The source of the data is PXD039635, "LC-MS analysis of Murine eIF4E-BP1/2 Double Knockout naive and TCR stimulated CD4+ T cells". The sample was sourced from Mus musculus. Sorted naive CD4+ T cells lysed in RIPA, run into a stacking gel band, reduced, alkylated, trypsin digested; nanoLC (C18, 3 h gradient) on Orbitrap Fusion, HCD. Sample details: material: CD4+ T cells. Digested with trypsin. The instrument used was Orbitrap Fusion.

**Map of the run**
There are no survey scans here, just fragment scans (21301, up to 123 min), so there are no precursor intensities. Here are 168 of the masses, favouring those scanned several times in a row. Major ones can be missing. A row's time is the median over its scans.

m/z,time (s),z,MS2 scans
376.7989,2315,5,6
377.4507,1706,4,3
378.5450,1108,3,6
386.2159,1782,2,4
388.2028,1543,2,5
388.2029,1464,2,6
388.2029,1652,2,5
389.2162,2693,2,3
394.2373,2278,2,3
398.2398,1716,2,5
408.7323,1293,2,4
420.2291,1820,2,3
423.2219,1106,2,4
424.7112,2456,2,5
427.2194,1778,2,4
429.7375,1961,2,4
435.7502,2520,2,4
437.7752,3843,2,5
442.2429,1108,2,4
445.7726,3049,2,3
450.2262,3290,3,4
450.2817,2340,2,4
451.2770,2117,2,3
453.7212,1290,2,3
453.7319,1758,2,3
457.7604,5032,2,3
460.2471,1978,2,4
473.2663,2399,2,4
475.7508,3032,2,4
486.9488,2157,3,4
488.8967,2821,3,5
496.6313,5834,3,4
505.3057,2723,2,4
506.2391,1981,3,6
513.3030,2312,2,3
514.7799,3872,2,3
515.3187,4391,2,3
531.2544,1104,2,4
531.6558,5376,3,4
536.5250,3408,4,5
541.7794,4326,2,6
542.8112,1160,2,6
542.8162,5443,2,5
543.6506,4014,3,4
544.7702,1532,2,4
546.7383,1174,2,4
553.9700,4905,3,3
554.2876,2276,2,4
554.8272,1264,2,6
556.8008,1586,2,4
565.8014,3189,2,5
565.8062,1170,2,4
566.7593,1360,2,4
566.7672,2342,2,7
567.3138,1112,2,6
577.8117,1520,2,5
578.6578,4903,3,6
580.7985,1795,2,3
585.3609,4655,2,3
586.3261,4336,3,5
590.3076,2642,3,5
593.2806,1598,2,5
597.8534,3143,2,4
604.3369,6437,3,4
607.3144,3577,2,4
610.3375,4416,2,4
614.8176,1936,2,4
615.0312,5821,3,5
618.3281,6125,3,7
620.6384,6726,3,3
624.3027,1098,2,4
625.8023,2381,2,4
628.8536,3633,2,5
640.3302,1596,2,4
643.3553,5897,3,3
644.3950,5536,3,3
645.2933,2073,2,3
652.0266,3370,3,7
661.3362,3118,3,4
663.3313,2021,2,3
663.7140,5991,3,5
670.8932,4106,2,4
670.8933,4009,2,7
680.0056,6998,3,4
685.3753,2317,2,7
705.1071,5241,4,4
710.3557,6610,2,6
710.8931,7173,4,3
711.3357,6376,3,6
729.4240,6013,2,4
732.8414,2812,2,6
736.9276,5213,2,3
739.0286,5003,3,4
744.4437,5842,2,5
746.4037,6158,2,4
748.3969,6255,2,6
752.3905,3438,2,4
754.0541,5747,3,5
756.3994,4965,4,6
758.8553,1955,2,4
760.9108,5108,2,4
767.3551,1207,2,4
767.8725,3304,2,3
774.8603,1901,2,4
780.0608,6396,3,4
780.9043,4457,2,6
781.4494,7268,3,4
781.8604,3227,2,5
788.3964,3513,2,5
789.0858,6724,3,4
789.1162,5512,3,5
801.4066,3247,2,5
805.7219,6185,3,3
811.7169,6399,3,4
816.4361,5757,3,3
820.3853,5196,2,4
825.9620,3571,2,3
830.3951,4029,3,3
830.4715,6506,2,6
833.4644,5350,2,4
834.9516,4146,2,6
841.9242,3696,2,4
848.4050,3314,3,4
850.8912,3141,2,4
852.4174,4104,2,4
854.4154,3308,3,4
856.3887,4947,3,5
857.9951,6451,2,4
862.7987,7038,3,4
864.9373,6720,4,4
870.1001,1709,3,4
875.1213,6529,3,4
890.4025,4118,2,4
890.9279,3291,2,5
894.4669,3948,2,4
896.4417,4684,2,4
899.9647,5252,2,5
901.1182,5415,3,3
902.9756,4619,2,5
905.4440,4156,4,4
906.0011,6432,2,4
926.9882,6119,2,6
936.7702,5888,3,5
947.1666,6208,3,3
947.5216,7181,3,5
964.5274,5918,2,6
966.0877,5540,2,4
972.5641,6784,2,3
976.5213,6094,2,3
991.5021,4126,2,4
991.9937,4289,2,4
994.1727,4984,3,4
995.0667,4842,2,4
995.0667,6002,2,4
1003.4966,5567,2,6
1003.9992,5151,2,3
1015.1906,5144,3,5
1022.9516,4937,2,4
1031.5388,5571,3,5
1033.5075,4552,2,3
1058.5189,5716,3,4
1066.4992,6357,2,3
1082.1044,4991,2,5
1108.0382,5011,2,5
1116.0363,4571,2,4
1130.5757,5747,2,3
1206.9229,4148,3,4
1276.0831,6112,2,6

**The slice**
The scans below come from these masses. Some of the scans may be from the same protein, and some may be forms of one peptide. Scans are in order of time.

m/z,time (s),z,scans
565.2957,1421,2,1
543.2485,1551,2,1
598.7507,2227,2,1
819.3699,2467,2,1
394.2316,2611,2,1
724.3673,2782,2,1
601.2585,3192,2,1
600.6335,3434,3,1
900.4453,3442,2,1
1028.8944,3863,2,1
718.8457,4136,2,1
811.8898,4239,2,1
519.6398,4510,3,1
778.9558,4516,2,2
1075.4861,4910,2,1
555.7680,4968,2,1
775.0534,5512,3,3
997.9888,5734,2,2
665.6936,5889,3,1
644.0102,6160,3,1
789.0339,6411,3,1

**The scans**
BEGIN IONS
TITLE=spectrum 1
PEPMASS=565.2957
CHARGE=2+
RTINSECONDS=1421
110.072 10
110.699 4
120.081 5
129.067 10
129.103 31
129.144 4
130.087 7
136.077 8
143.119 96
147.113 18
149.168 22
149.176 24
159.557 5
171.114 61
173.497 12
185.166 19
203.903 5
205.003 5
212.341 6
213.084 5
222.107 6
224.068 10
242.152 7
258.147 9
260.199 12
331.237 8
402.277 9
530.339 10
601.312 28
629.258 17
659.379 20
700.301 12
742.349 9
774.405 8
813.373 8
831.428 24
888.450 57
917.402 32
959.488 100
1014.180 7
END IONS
Putative peptide: AVAGGDEQAAIK (confidence 99%)
Protein: RanBP-type and C3HC4-type zinc finger-containing protein 1 (Rbck1, Q9WUB0)
Peaks accounted for: {"y1": 147.113, "y2": 260.199, "y3": 331.237, "y4": 402.277, "y5": 530.339, "y6": 659.379, "y7": 774.405, "y8": 831.428, "y9": 888.450, "y10": 959.488, "b2": 171.114, "b3": 242.152, "y1-H2O": 129.103, "y1-NH3": 130.087, "a2": 143.119, "AG internal": 129.067}

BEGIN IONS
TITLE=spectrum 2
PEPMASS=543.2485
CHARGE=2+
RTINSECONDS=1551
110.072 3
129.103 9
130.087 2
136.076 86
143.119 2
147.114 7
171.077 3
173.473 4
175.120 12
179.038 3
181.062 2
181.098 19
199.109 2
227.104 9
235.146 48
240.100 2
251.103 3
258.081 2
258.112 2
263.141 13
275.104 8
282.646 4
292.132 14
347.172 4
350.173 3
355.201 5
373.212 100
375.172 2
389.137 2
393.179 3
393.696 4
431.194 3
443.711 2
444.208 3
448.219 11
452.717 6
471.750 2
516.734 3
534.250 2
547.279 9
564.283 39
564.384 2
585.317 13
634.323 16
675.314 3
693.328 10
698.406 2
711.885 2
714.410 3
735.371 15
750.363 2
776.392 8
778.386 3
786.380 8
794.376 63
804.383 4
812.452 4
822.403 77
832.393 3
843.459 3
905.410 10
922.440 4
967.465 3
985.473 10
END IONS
Putative peptide: YQTEPYER (confidence 99%)
Protein: Peptidyl-prolyl cis-trans isomerase-like 4 (Ppil4, Q9CXG3)
Peaks accounted for: {"y1": 175.120, "y4": 564.283, "y4²⁺": 282.646, "y5": 693.328, "y6": 794.376, "y7": 922.440, "b2": 292.132, "b3": 393.179, "y5-H2O": 675.314, "y7-NH3": 905.410, "y7-H2O²⁺": 452.717, "b2-NH3": 275.104, "b3-H2O": 375.172, "precursor-H2O²⁺": 534.250, "Y immonium": 136.076}

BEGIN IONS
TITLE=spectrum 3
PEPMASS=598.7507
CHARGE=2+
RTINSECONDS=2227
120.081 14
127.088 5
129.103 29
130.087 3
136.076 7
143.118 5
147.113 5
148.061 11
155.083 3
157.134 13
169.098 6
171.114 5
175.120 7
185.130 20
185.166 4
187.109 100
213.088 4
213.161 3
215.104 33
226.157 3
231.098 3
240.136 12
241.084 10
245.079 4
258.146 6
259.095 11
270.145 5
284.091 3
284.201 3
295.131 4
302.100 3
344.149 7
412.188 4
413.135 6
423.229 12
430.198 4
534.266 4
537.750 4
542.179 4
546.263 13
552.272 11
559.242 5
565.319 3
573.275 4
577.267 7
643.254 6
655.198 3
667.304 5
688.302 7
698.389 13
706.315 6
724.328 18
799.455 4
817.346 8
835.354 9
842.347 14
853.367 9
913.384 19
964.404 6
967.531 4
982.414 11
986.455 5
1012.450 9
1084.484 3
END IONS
Putative peptide: DVEEGDEKFE (confidence 99%)
Protein: Ribosome maturation protein SBDS (Sbds, P70122)
Peaks accounted for: {"y1": 148.061, "y2": 295.131, "y3": 423.229, "y4": 552.272, "y5": 667.304, "y6": 724.328, "y7": 853.367, "y8": 982.414, "b2": 215.104, "b3": 344.149, "y4-H2O": 534.266, "y6-H2O": 706.315, "y7-H2O": 835.354, "y8-H2O": 964.404, "a2": 187.109, "EE-CO internal": 231.098, "EK-H2O internal": 240.136, "EE-H2O internal": 241.084, "DE internal": 245.079, "EK internal": 258.146, "EE internal": 259.095, "EGD-H2O internal": 284.091, "EGD internal": 302.100, "GDEK internal": 430.198, "F immonium": 120.081}

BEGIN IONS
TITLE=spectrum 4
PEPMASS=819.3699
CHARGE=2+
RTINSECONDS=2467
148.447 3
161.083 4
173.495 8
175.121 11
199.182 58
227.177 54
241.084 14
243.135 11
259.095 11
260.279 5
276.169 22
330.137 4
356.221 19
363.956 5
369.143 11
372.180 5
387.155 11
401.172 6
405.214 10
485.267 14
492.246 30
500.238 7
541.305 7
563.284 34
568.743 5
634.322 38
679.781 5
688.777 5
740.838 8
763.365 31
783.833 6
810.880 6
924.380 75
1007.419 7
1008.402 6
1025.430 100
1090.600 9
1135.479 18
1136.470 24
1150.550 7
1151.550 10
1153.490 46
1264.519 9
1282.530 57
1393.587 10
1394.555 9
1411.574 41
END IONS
Putative peptide: LLEEQTC(+58.01)EAASETR (confidence 99%)
Protein: A-kinase anchor protein 8 (Akap8, Q9DBR0)
Peaks accounted for: {"y1": 175.121, "y2": 276.169, "y3": 405.214, "y4": 492.246, "y5": 563.284, "y6": 634.322, "y7": 763.365, "y8": 924.380, "y9": 1025.430, "y10": 1153.490, "y11": 1282.530, "y12": 1411.574, "b2": 227.177, "b3": 356.221, "b4": 485.267, "y9-H2O": 1007.419, "y9-NH3": 1008.402, "y10-H2O": 1135.479, "y10-NH3": 1136.470, "y11-H2O": 1264.519, "y12-NH3": 1394.555, "a2": 199.182, "EE-H2O internal": 241.084, "LE internal": 243.135, "EE internal": 259.095, "EEQ-H2O internal": 369.143, "LEE internal": 372.180, "EEQ internal": 387.155, "LEEQ internal": 500.238}

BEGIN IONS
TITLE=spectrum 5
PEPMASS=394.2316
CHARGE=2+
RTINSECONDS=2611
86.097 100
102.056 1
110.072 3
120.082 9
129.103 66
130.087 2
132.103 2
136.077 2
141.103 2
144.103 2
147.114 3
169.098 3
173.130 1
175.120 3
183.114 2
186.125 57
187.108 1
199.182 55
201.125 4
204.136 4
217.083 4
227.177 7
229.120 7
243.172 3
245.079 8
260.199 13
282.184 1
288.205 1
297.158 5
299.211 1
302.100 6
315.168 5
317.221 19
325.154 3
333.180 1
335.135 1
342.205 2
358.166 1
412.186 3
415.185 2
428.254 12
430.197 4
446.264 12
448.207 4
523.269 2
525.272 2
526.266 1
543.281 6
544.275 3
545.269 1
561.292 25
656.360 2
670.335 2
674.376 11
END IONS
Putative peptide: LLDEGKL (confidence 99%)
Protein: Tumor necrosis factor alpha-induced protein 8-like protein 2 (Tnfaip8l2, Q9D8Y7)
Peaks accounted for: {"y1": 132.103, "y2": 260.199, "y3": 317.221, "y4": 446.264, "y5": 561.292, "y6": 674.376, "b2": 227.177, "b3": 342.205, "b6": 656.360, "y2-NH3": 243.172, "y3-H2O": 299.211, "y4-H2O": 428.254, "y5-H2O": 543.281, "a2": 199.182, "GK internal": 186.125, "LD-CO internal": 201.125, "DE-CO internal": 217.083, "LD internal": 229.120, "DE internal": 245.079, "EGK-H2O internal": 297.158, "DEG internal": 302.100, "EGK internal": 315.168, "LDE internal": 358.166, "LDEG internal": 415.185, "DEGK internal": 430.197, "L/I immonium": 86.097, "E immonium": 102.056}

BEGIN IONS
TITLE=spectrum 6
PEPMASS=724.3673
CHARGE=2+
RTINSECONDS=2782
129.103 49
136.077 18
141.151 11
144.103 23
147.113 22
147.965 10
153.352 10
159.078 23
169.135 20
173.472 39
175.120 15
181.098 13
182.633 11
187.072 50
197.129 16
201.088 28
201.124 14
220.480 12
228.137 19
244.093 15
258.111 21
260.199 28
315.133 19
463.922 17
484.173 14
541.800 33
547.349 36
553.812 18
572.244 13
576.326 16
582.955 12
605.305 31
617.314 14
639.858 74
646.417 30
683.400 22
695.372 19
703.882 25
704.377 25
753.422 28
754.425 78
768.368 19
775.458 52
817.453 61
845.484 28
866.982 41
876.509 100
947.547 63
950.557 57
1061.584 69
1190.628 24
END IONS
Putative peptide: GEAENATEVSTVLK (confidence 99%)
Protein: Serine/threonine-protein kinase N1 (Pkn1, P70268)
Peaks accounted for: {"y1": 147.113, "y2": 260.199, "y5": 547.349, "y6": 646.417, "y7": 775.458, "y8": 876.509, "y9": 947.547, "y10": 1061.584, "y11": 1190.628, "b2": 187.072, "b3": 258.111, "y1-H2O": 129.103, "b5-NH3": 484.173, "a2": 159.078, "AEN internal": 315.133}

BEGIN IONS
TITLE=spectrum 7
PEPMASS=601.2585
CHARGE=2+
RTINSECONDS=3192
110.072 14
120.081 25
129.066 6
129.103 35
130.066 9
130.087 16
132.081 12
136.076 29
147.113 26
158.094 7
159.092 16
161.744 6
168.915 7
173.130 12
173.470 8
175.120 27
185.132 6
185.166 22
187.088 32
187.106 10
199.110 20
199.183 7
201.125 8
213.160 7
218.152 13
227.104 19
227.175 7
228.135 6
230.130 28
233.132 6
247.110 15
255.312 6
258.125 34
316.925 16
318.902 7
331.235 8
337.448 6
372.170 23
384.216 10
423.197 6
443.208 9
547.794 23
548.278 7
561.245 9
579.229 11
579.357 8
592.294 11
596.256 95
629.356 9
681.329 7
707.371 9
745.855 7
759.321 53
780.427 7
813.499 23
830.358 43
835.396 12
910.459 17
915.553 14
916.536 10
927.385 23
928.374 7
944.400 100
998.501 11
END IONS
Putative peptide: AWNAYPYC(+58.01)R (confidence 99%)
Protein: Phosphatidylinositol transfer protein alpha isoform (Pitpna, P53810) (or a close relative)
Peaks accounted for: {"y1": 175.120, "y4": 596.256, "y5": 759.321, "y6": 830.358, "y7": 944.400, "b2": 258.125, "b3": 372.170, "b4": 443.208, "y1-NH3": 158.094, "y4-NH3": 579.229, "a2": 230.130, "Y immonium": 136.076, "W immonium": 159.092}

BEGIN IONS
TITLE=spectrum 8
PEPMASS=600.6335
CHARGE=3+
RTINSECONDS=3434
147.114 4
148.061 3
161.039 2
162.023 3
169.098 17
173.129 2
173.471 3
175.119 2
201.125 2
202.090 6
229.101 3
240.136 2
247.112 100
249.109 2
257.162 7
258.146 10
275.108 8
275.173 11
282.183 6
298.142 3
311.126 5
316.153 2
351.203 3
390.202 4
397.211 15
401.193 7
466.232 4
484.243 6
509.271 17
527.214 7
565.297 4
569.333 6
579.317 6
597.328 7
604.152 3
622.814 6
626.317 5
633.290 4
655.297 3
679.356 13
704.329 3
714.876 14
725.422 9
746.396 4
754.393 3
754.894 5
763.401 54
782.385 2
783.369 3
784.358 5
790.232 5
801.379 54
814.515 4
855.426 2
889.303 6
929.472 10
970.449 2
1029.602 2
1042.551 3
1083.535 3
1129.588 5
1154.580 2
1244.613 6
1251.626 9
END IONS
Putative peptide: C(+58.01)IPALDSLKPANEDQK (confidence 99%)
Protein: 60 kDa heat shock protein, mitochondrial (Hspd1, P63038)
Peaks accounted for: {"y1": 147.114, "y2": 275.173, "y3": 390.202, "y5": 633.290, "y6": 704.329, "y7": 801.379, "y7²⁺": 401.193, "y8": 929.472, "y9": 1042.551, "y10": 1129.588, "y10²⁺": 565.297, "y11": 1244.613, "y11²⁺": 622.814, "y12²⁺": 679.356, "y13²⁺": 714.876, "y14²⁺": 763.401, "y14³⁺": 509.271, "b2": 275.108, "y2-H2O": 257.162, "y2-NH3": 258.146, "y7-H2O": 783.369, "y7-NH3": 784.358, "y14-H2O²⁺": 754.393, "y14-NH3²⁺": 754.894, "a2": 247.112, "PA internal": 169.098, "SL-CO internal": 173.129, "SL internal": 201.125, "IPA internal": 282.183, "LDS-H2O internal": 298.142, "LDS internal": 316.153, "PALD internal": 397.211, "PALDS internal": 484.243, "PANED internal": 527.214, "PALDSL internal": 597.328}

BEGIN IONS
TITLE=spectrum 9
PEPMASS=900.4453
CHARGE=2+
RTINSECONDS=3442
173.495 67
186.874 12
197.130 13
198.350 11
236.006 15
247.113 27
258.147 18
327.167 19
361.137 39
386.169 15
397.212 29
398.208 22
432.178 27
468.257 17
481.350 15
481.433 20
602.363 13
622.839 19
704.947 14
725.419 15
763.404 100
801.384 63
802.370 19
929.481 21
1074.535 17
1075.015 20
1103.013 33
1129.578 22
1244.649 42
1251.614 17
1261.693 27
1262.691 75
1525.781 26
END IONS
The same neutral mass as scan 8, in a different charge state and at about the same time. The peaks in common include that scan's y7, y8 and y14²⁺.
Putative peptide: C(+58.01)IPALDSLKPANEDQK (confidence 90%)
Protein: 60 kDa heat shock protein, mitochondrial (Hspd1, P63038)
Peaks accounted for: {"y7": 801.384, "y8": 929.481, "y14": 1525.781, "y14²⁺": 763.404, "y2-NH3": 258.147, "a2": 247.113, "PALD internal": 397.212}

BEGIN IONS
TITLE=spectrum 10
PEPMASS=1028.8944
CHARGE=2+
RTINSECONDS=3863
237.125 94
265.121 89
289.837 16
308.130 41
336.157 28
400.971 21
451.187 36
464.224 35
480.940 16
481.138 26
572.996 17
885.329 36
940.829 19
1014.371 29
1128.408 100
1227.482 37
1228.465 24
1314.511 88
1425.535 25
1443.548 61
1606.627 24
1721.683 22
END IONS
Putative peptide: TYADYESVNEC(+58.01)MEGVC(+58.01)K (confidence 99%)
Protein: Enhancer of rudimentary homolog (Erh, P84089)
Peaks accounted for: {"y2": 308.130, "y4": 464.224, "y7": 885.329, "y8": 1014.371, "y9": 1128.408, "y10": 1227.482, "y11": 1314.511, "y12": 1443.548, "y13": 1606.627, "b2": 265.121, "b3": 336.157, "b4": 451.187, "y12-H2O": 1425.535, "a2": 237.125}

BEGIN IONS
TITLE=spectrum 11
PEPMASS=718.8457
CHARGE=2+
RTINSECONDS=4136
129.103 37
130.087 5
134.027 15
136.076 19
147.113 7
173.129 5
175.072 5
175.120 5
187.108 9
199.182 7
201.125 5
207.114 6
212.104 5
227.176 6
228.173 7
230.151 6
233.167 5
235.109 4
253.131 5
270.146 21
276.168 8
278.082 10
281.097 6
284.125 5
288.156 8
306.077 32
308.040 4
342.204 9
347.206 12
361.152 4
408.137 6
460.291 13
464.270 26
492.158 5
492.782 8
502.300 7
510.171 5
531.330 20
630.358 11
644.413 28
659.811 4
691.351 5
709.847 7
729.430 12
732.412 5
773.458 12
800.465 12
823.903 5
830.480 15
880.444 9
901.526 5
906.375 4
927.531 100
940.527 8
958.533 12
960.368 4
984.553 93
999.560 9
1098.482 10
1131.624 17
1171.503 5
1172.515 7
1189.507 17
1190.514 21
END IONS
Putative peptide: SGC(+58.01)FGPGELALATR (confidence 99%)
Protein: Tumor necrosis factor alpha-induced protein 8-like protein 2 (Tnfaip8l2, Q9D8Y7)
Peaks accounted for: {"y1": 175.120, "y2": 276.168, "y3": 347.206, "y4": 460.291, "y5": 531.330, "y6": 644.413, "y7": 773.458, "y8": 830.480, "y9": 927.531, "y9²⁺": 464.270, "y10": 984.553, "y10²⁺": 492.782, "y11": 1131.624, "b3": 306.077, "b5": 510.171, "b9": 906.375, "b5-H2O": 492.158, "a3": 278.082, "precursor-H2O²⁺": 709.847, "GPG internal": 212.104, "PGE internal": 284.125}

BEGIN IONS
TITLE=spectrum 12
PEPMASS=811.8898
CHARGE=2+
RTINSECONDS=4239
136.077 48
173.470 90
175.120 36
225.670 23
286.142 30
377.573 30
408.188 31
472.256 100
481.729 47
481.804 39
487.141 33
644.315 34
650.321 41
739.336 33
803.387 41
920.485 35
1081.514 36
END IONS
Putative peptide: AVLEEC(+58.01)TSFIPEAR (confidence 90%)
Protein: UMP-CMP kinase 2, mitochondrial (Cmpk2, Q3U5Q7)
Peaks accounted for: {"y1": 175.120, "y4": 472.256, "y8": 920.485, "y9": 1081.514, "precursor-NH3²⁺": 803.387}

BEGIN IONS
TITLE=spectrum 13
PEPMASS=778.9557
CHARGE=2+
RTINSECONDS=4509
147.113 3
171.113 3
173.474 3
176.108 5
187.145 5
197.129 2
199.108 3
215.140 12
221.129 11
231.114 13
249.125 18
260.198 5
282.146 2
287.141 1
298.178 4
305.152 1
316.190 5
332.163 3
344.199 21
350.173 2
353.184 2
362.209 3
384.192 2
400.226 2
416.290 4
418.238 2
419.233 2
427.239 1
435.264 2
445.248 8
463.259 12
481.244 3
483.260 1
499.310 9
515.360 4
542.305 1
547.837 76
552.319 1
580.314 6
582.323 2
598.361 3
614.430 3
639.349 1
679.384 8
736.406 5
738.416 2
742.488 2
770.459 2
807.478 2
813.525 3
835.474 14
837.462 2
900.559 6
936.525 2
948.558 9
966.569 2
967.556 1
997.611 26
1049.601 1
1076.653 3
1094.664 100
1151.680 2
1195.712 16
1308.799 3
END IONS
Putative peptide: FTITPPSAQVVGVLK (confidence 99%)
Protein: F-actin-capping protein subunit alpha-1 (Capza1, P47753)
Peaks accounted for: {"y1": 147.113, "y2": 260.198, "y4": 416.290, "y5": 515.360, "y6": 614.430, "y7": 742.488, "y8": 813.525, "y9": 900.559, "y10": 997.611, "y10²⁺": 499.310, "y11": 1094.664, "y11²⁺": 547.837, "y12": 1195.712, "y12²⁺": 598.361, "y13": 1308.799, "b2": 249.125, "b3": 362.209, "b4": 463.259, "y11-H2O": 1076.653, "b2-H2O": 231.114, "b3-H2O": 344.199, "b4-H2O": 445.248, "b5-H2O": 542.305, "b6-H2O": 639.349, "a2": 221.129, "a4": 435.264, "TP-CO internal": 171.113, "TI-CO internal": 187.145, "TI-H2O internal": 197.129, "TP internal": 199.108, "TI internal": 215.140, "PPS internal": 282.146, "TIT-H2O internal": 298.178, "TIT internal": 316.190, "PPSA internal": 353.184, "PSAQ internal": 384.192, "PPSAQ internal": 481.244, "PSAQV internal": 483.260, "PPSAQV internal": 580.314}

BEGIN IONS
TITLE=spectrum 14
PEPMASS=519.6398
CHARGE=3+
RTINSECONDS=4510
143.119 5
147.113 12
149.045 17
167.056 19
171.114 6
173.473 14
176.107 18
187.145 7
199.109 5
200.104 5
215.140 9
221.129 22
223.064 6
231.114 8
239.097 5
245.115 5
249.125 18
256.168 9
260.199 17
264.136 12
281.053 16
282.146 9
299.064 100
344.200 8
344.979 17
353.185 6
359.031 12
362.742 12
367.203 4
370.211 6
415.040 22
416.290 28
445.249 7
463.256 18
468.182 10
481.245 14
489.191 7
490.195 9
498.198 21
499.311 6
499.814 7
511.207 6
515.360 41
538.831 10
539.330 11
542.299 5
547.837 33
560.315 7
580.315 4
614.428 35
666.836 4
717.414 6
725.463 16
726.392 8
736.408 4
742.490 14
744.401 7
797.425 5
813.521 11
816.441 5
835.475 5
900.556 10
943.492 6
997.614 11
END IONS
Same neutral mass as scan 13, at another charge and at about the same time. The peaks in common include scan 13's y5, y6, y7, y8, y9, y10, y10²⁺ and y11²⁺.
Putative peptide: FTITPPSAQVVGVLK (confidence 99%)
Protein: F-actin-capping protein subunit alpha-1 (Capza1, P47753)
Peaks accounted for: {"y1": 147.113, "y2": 260.199, "y4": 416.290, "y5": 515.360, "y6": 614.428, "y7": 742.490, "y8": 813.521, "y9": 900.556, "y10": 997.614, "y10²⁺": 499.311, "y11²⁺": 547.837, "b2": 249.125, "b4": 463.256, "b5": 560.315, "b7": 744.401, "b9": 943.492, "y7-NH3": 725.463, "y11-H2O²⁺": 538.831, "y11-NH3²⁺": 539.330, "b2-H2O": 231.114, "b3-H2O": 344.200, "b4-H2O": 445.249, "b5-H2O": 542.299, "b7-H2O": 726.392, "b8-H2O": 797.425, "a2": 221.129, "TP-CO internal": 171.114, "TI-CO internal": 187.145, "TP internal": 199.109, "AQ internal": 200.104, "TI internal": 215.140, "VVG internal": 256.168, "PPS-H2O internal": 264.136, "PPS internal": 282.146, "PPSA internal": 353.185, "PPSAQ internal": 481.245, "PPSAQV internal": 580.315, "y10²⁺ M+1": 499.814}

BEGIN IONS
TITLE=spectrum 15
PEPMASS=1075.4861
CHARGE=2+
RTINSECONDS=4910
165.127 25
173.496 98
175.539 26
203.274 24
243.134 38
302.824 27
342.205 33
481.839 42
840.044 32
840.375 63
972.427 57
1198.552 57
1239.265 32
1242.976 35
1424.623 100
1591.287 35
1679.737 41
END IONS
Putative peptide: DILEPSAPEPEPEC(+58.01)FGSFK (confidence 60%)
Protein: Gasdermin-D (Gsdmd, Q9D8T2), if the peptide is right
Peaks accounted for: {"y8": 972.427, "y12": 1424.623, "y15": 1679.737, "y15²⁺": 840.375, "b3": 342.205}

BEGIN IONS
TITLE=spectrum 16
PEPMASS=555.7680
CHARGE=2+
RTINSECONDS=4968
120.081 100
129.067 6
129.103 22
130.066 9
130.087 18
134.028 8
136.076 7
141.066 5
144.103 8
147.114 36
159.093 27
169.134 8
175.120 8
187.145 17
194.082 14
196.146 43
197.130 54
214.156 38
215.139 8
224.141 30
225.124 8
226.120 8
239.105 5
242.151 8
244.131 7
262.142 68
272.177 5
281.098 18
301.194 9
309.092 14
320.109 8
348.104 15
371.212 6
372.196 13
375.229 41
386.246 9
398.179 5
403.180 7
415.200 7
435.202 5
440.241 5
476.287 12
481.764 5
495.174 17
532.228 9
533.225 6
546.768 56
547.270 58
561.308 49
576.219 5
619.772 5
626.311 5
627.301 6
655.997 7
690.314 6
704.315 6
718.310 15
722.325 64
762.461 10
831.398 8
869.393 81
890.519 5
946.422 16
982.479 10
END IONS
Putative peptide: QLFC(+58.01)WLDK (confidence 80%); QLFC(+58.01)WIDK (confidence 15%)
Mass alone cannot separate the I and L versions.
Protein: Phosphatidylinositol transfer protein alpha isoform (Pitpna, P53810) (or a close relative)
Peaks accounted for (best match): {"y1": 147.114, "y2": 262.142, "y3": 375.229, "y4": 561.308, "y5": 722.325, "y6": 869.393, "y6²⁺": 435.202, "y7": 982.479, "b2": 242.151, "y1-H2O": 129.103, "y1-NH3": 130.087, "y2-H2O": 244.131, "y5-H2O": 704.315, "b2-H2O": 224.141, "b2-NH3": 225.124, "b3-H2O": 371.212, "b3-NH3": 372.196, "b4-H2O": 532.228, "b5-H2O": 718.310, "b6-H2O": 831.398, "b7-H2O": 946.422, "a2": 214.156, "precursor-H2O²⁺": 546.768, "FC(+58.01)-CO internal": 281.098, "FC(+58.01) internal": 309.092, "C(+58.01)W-CO internal": 320.109, "C(+58.01)W internal": 348.104, "WLD internal": 415.200, "FC(+58.01)W internal": 495.174, "C(+58.01)WLD internal": 576.219, "F immonium": 120.081, "W immonium": 159.093, "precursor-H2O²⁺ M+1": 547.270}

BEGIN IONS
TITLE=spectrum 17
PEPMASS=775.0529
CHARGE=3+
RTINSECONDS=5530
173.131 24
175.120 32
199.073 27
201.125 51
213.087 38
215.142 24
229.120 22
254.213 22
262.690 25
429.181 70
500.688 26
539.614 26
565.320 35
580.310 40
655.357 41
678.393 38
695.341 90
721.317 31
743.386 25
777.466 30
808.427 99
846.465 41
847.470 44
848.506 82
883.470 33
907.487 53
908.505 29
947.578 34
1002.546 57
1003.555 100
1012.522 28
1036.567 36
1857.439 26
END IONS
Putative peptide: SVAHLFIDETSSEVLDELYR (confidence 90%)
Protein: Tumor necrosis factor alpha-induced protein 8-like protein 2 (Tnfaip8l2, Q9D8Y7)
Peaks accounted for: {"y1": 175.120, "y4": 580.310, "y5": 695.341, "y6": 808.427, "y7": 907.487, "b6": 655.357, "b8": 883.470, "b9": 1012.522}

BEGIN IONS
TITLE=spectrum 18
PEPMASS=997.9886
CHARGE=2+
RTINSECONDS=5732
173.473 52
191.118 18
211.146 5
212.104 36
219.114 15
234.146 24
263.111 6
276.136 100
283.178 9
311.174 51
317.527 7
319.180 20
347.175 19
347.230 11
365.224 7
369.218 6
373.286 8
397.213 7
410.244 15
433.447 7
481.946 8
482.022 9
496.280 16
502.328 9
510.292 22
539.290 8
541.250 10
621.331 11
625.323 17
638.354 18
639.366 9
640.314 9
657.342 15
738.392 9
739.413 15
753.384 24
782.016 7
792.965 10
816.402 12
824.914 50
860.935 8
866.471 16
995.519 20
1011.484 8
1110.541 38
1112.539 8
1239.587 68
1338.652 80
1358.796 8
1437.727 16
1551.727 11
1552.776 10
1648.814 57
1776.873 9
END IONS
Putative peptide: AFGAPNVVEDEIDQYLSK (confidence 99%)
Protein: Nuclear protein localization protein 4 homolog (Nploc4, P60670)
Peaks accounted for: {"y2": 234.146, "y3": 347.230, "y4": 510.292, "y5": 638.354, "y6": 753.384, "y7": 866.471, "y8": 995.519, "y9": 1110.541, "y10": 1239.587, "y11": 1338.652, "y12": 1437.727, "y14": 1648.814, "y14²⁺": 824.914, "y16": 1776.873, "b2": 219.114, "b3": 276.136, "b4": 347.175, "b7": 657.342, "y5-NH3": 621.331, "y14-NH3²⁺": 816.402, "b6-NH3": 541.250, "b7-NH3": 640.314, "b8-H2O": 738.392, "a2": 191.118, "a4": 319.180, "PN internal": 212.104, "PNV internal": 311.174, "PNVV internal": 410.244, "PNVVE internal": 539.290}

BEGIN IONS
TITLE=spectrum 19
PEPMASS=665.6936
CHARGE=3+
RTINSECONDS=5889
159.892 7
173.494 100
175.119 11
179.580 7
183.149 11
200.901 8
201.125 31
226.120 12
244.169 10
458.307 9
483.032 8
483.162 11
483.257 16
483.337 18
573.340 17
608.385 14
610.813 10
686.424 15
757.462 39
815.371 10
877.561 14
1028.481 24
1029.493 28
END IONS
Putative peptide: DLSSVFHGANPLAIDLLGR (confidence 90%)
Protein: Mitogen-activated protein kinase 11 (Mapk11, Q9WUI1)
Peaks accounted for: {"y1": 175.119, "y4": 458.307, "y5": 573.340, "y6": 686.424, "y7": 757.462, "b10": 1028.481, "b12-H2O²⁺": 610.813, "a2": 201.125, "b10 M+1": 1029.493}

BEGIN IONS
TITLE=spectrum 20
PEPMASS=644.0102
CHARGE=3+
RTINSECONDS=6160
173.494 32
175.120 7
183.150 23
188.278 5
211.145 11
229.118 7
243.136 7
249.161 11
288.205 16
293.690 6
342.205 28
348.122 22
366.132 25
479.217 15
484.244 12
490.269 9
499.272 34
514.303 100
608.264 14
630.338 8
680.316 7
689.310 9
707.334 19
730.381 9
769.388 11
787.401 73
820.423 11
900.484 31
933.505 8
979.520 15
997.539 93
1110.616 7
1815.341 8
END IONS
Putative peptide: DSYIEVLLPLGTDPELR (confidence 99%)
Protein: Acyl-coenzyme A thioesterase 9, mitochondrial (Acot9, Q9R0X4) (or a close relative)
Peaks accounted for: {"y1": 175.120, "y2": 288.205, "y4": 514.303, "y6": 730.381, "y7": 787.401, "y8": 900.484, "y9": 997.539, "y9²⁺": 499.272, "y10": 1110.616, "b3": 366.132, "b4": 479.217, "b5": 608.264, "b6": 707.334, "b7": 820.423, "b8": 933.505, "y7-H2O": 769.388, "y9-H2O": 979.520, "y9-H2O²⁺": 490.269, "b3-H2O": 348.122, "LP-CO internal": 183.150, "LP internal": 211.145, "EV internal": 229.118, "IE internal": 243.136, "IEV internal": 342.205, "PLGTD internal": 484.244}

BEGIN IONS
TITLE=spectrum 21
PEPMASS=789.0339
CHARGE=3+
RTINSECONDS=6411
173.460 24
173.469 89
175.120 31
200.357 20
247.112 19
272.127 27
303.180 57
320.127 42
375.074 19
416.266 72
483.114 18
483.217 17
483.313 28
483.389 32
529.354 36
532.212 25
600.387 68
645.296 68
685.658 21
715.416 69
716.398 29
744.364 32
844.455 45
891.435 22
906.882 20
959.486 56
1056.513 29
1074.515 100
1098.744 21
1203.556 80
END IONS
Putative peptide: C(+58.01)LEQLVFGDVEDDEDALLQR (confidence 99%)
Protein: U3 small nucleolar RNA-associated protein 18 homolog (Utp18, Q5SSI6)
Peaks accounted for: {"y1": 175.120, "y2": 303.180, "y3": 416.266, "y4": 529.354, "y5": 600.387, "y6": 715.416, "y7": 844.455, "y8": 959.486, "y9": 1074.515, "y10": 1203.556, "b4": 532.212, "b5": 645.296, "b6": 744.364, "b7": 891.435, "a2": 247.112, "GDV internal": 272.127, "FGD internal": 320.127}

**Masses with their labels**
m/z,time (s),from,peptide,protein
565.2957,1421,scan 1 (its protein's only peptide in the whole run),AVAGGDEQAAIK,Rbck1 (rests on one peptide)
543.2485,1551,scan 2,YQTEPYER,Ppil4
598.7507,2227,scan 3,DVEEGDEKFE,Sbds
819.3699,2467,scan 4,LLEEQTC(+58.01)EAASETR,Akap8
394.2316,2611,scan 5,LLDEGKL,Tnfaip8l2
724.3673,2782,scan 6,GEAENATEVSTVLK,Pkn1
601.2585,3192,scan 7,AWNAYPYC(+58.01)R,Pitpna (or a close relative)
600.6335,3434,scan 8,C(+58.01)IPALDSLKPANEDQK,Hspd1
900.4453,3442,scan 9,C(+58.01)IPALDSLKPANEDQK,Hspd1
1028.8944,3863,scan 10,TYADYESVNEC(+58.01)MEGVC(+58.01)K,Erh
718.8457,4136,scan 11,SGC(+58.01)FGPGELALATR,Tnfaip8l2
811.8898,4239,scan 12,AVLEEC(+58.01)TSFIPEAR,Cmpk2
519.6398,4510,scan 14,FTITPPSAQVVGVLK,Capza1
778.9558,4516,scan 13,FTITPPSAQVVGVLK,Capza1
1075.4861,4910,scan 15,DILEPSAPEPEPEC(+58.01)FGSFK (uncertain),"Gsdmd, if the peptide is right"
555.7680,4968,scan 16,QLFC(+58.01)WLDK (I or L uncertain),Pitpna (or a close relative)
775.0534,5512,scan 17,SVAHLFIDETSSEVLDELYR,Tnfaip8l2
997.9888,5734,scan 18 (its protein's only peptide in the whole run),AFGAPNVVEDEIDQYLSK,Nploc4 (rests on one peptide)
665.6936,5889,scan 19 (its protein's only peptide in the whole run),DLSSVFHGANPLAIDLLGR,Mapk11 (rests on one peptide)
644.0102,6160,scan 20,DSYIEVLLPLGTDPELR,Acot9 (or a close relative)
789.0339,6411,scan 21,C(+58.01)LEQLVFGDVEDDEDALLQR,Utp18

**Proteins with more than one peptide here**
- Scans 5, 11 and 17: 3 peptides of Tumor necrosis factor alpha-induced protein 8-like protein 2 (Tnfaip8l2, Q9D8Y7). These scans cover residues 25-44, 76-89 and 178-184 of its 184 residues.
- Scans 7 and 16: 2 peptides of Phosphatidylinositol transfer protein alpha isoform (Pitpna, P53810). These scans cover residues 88-96 and 228-235 of its 271 residues. Each could also come from a close relative.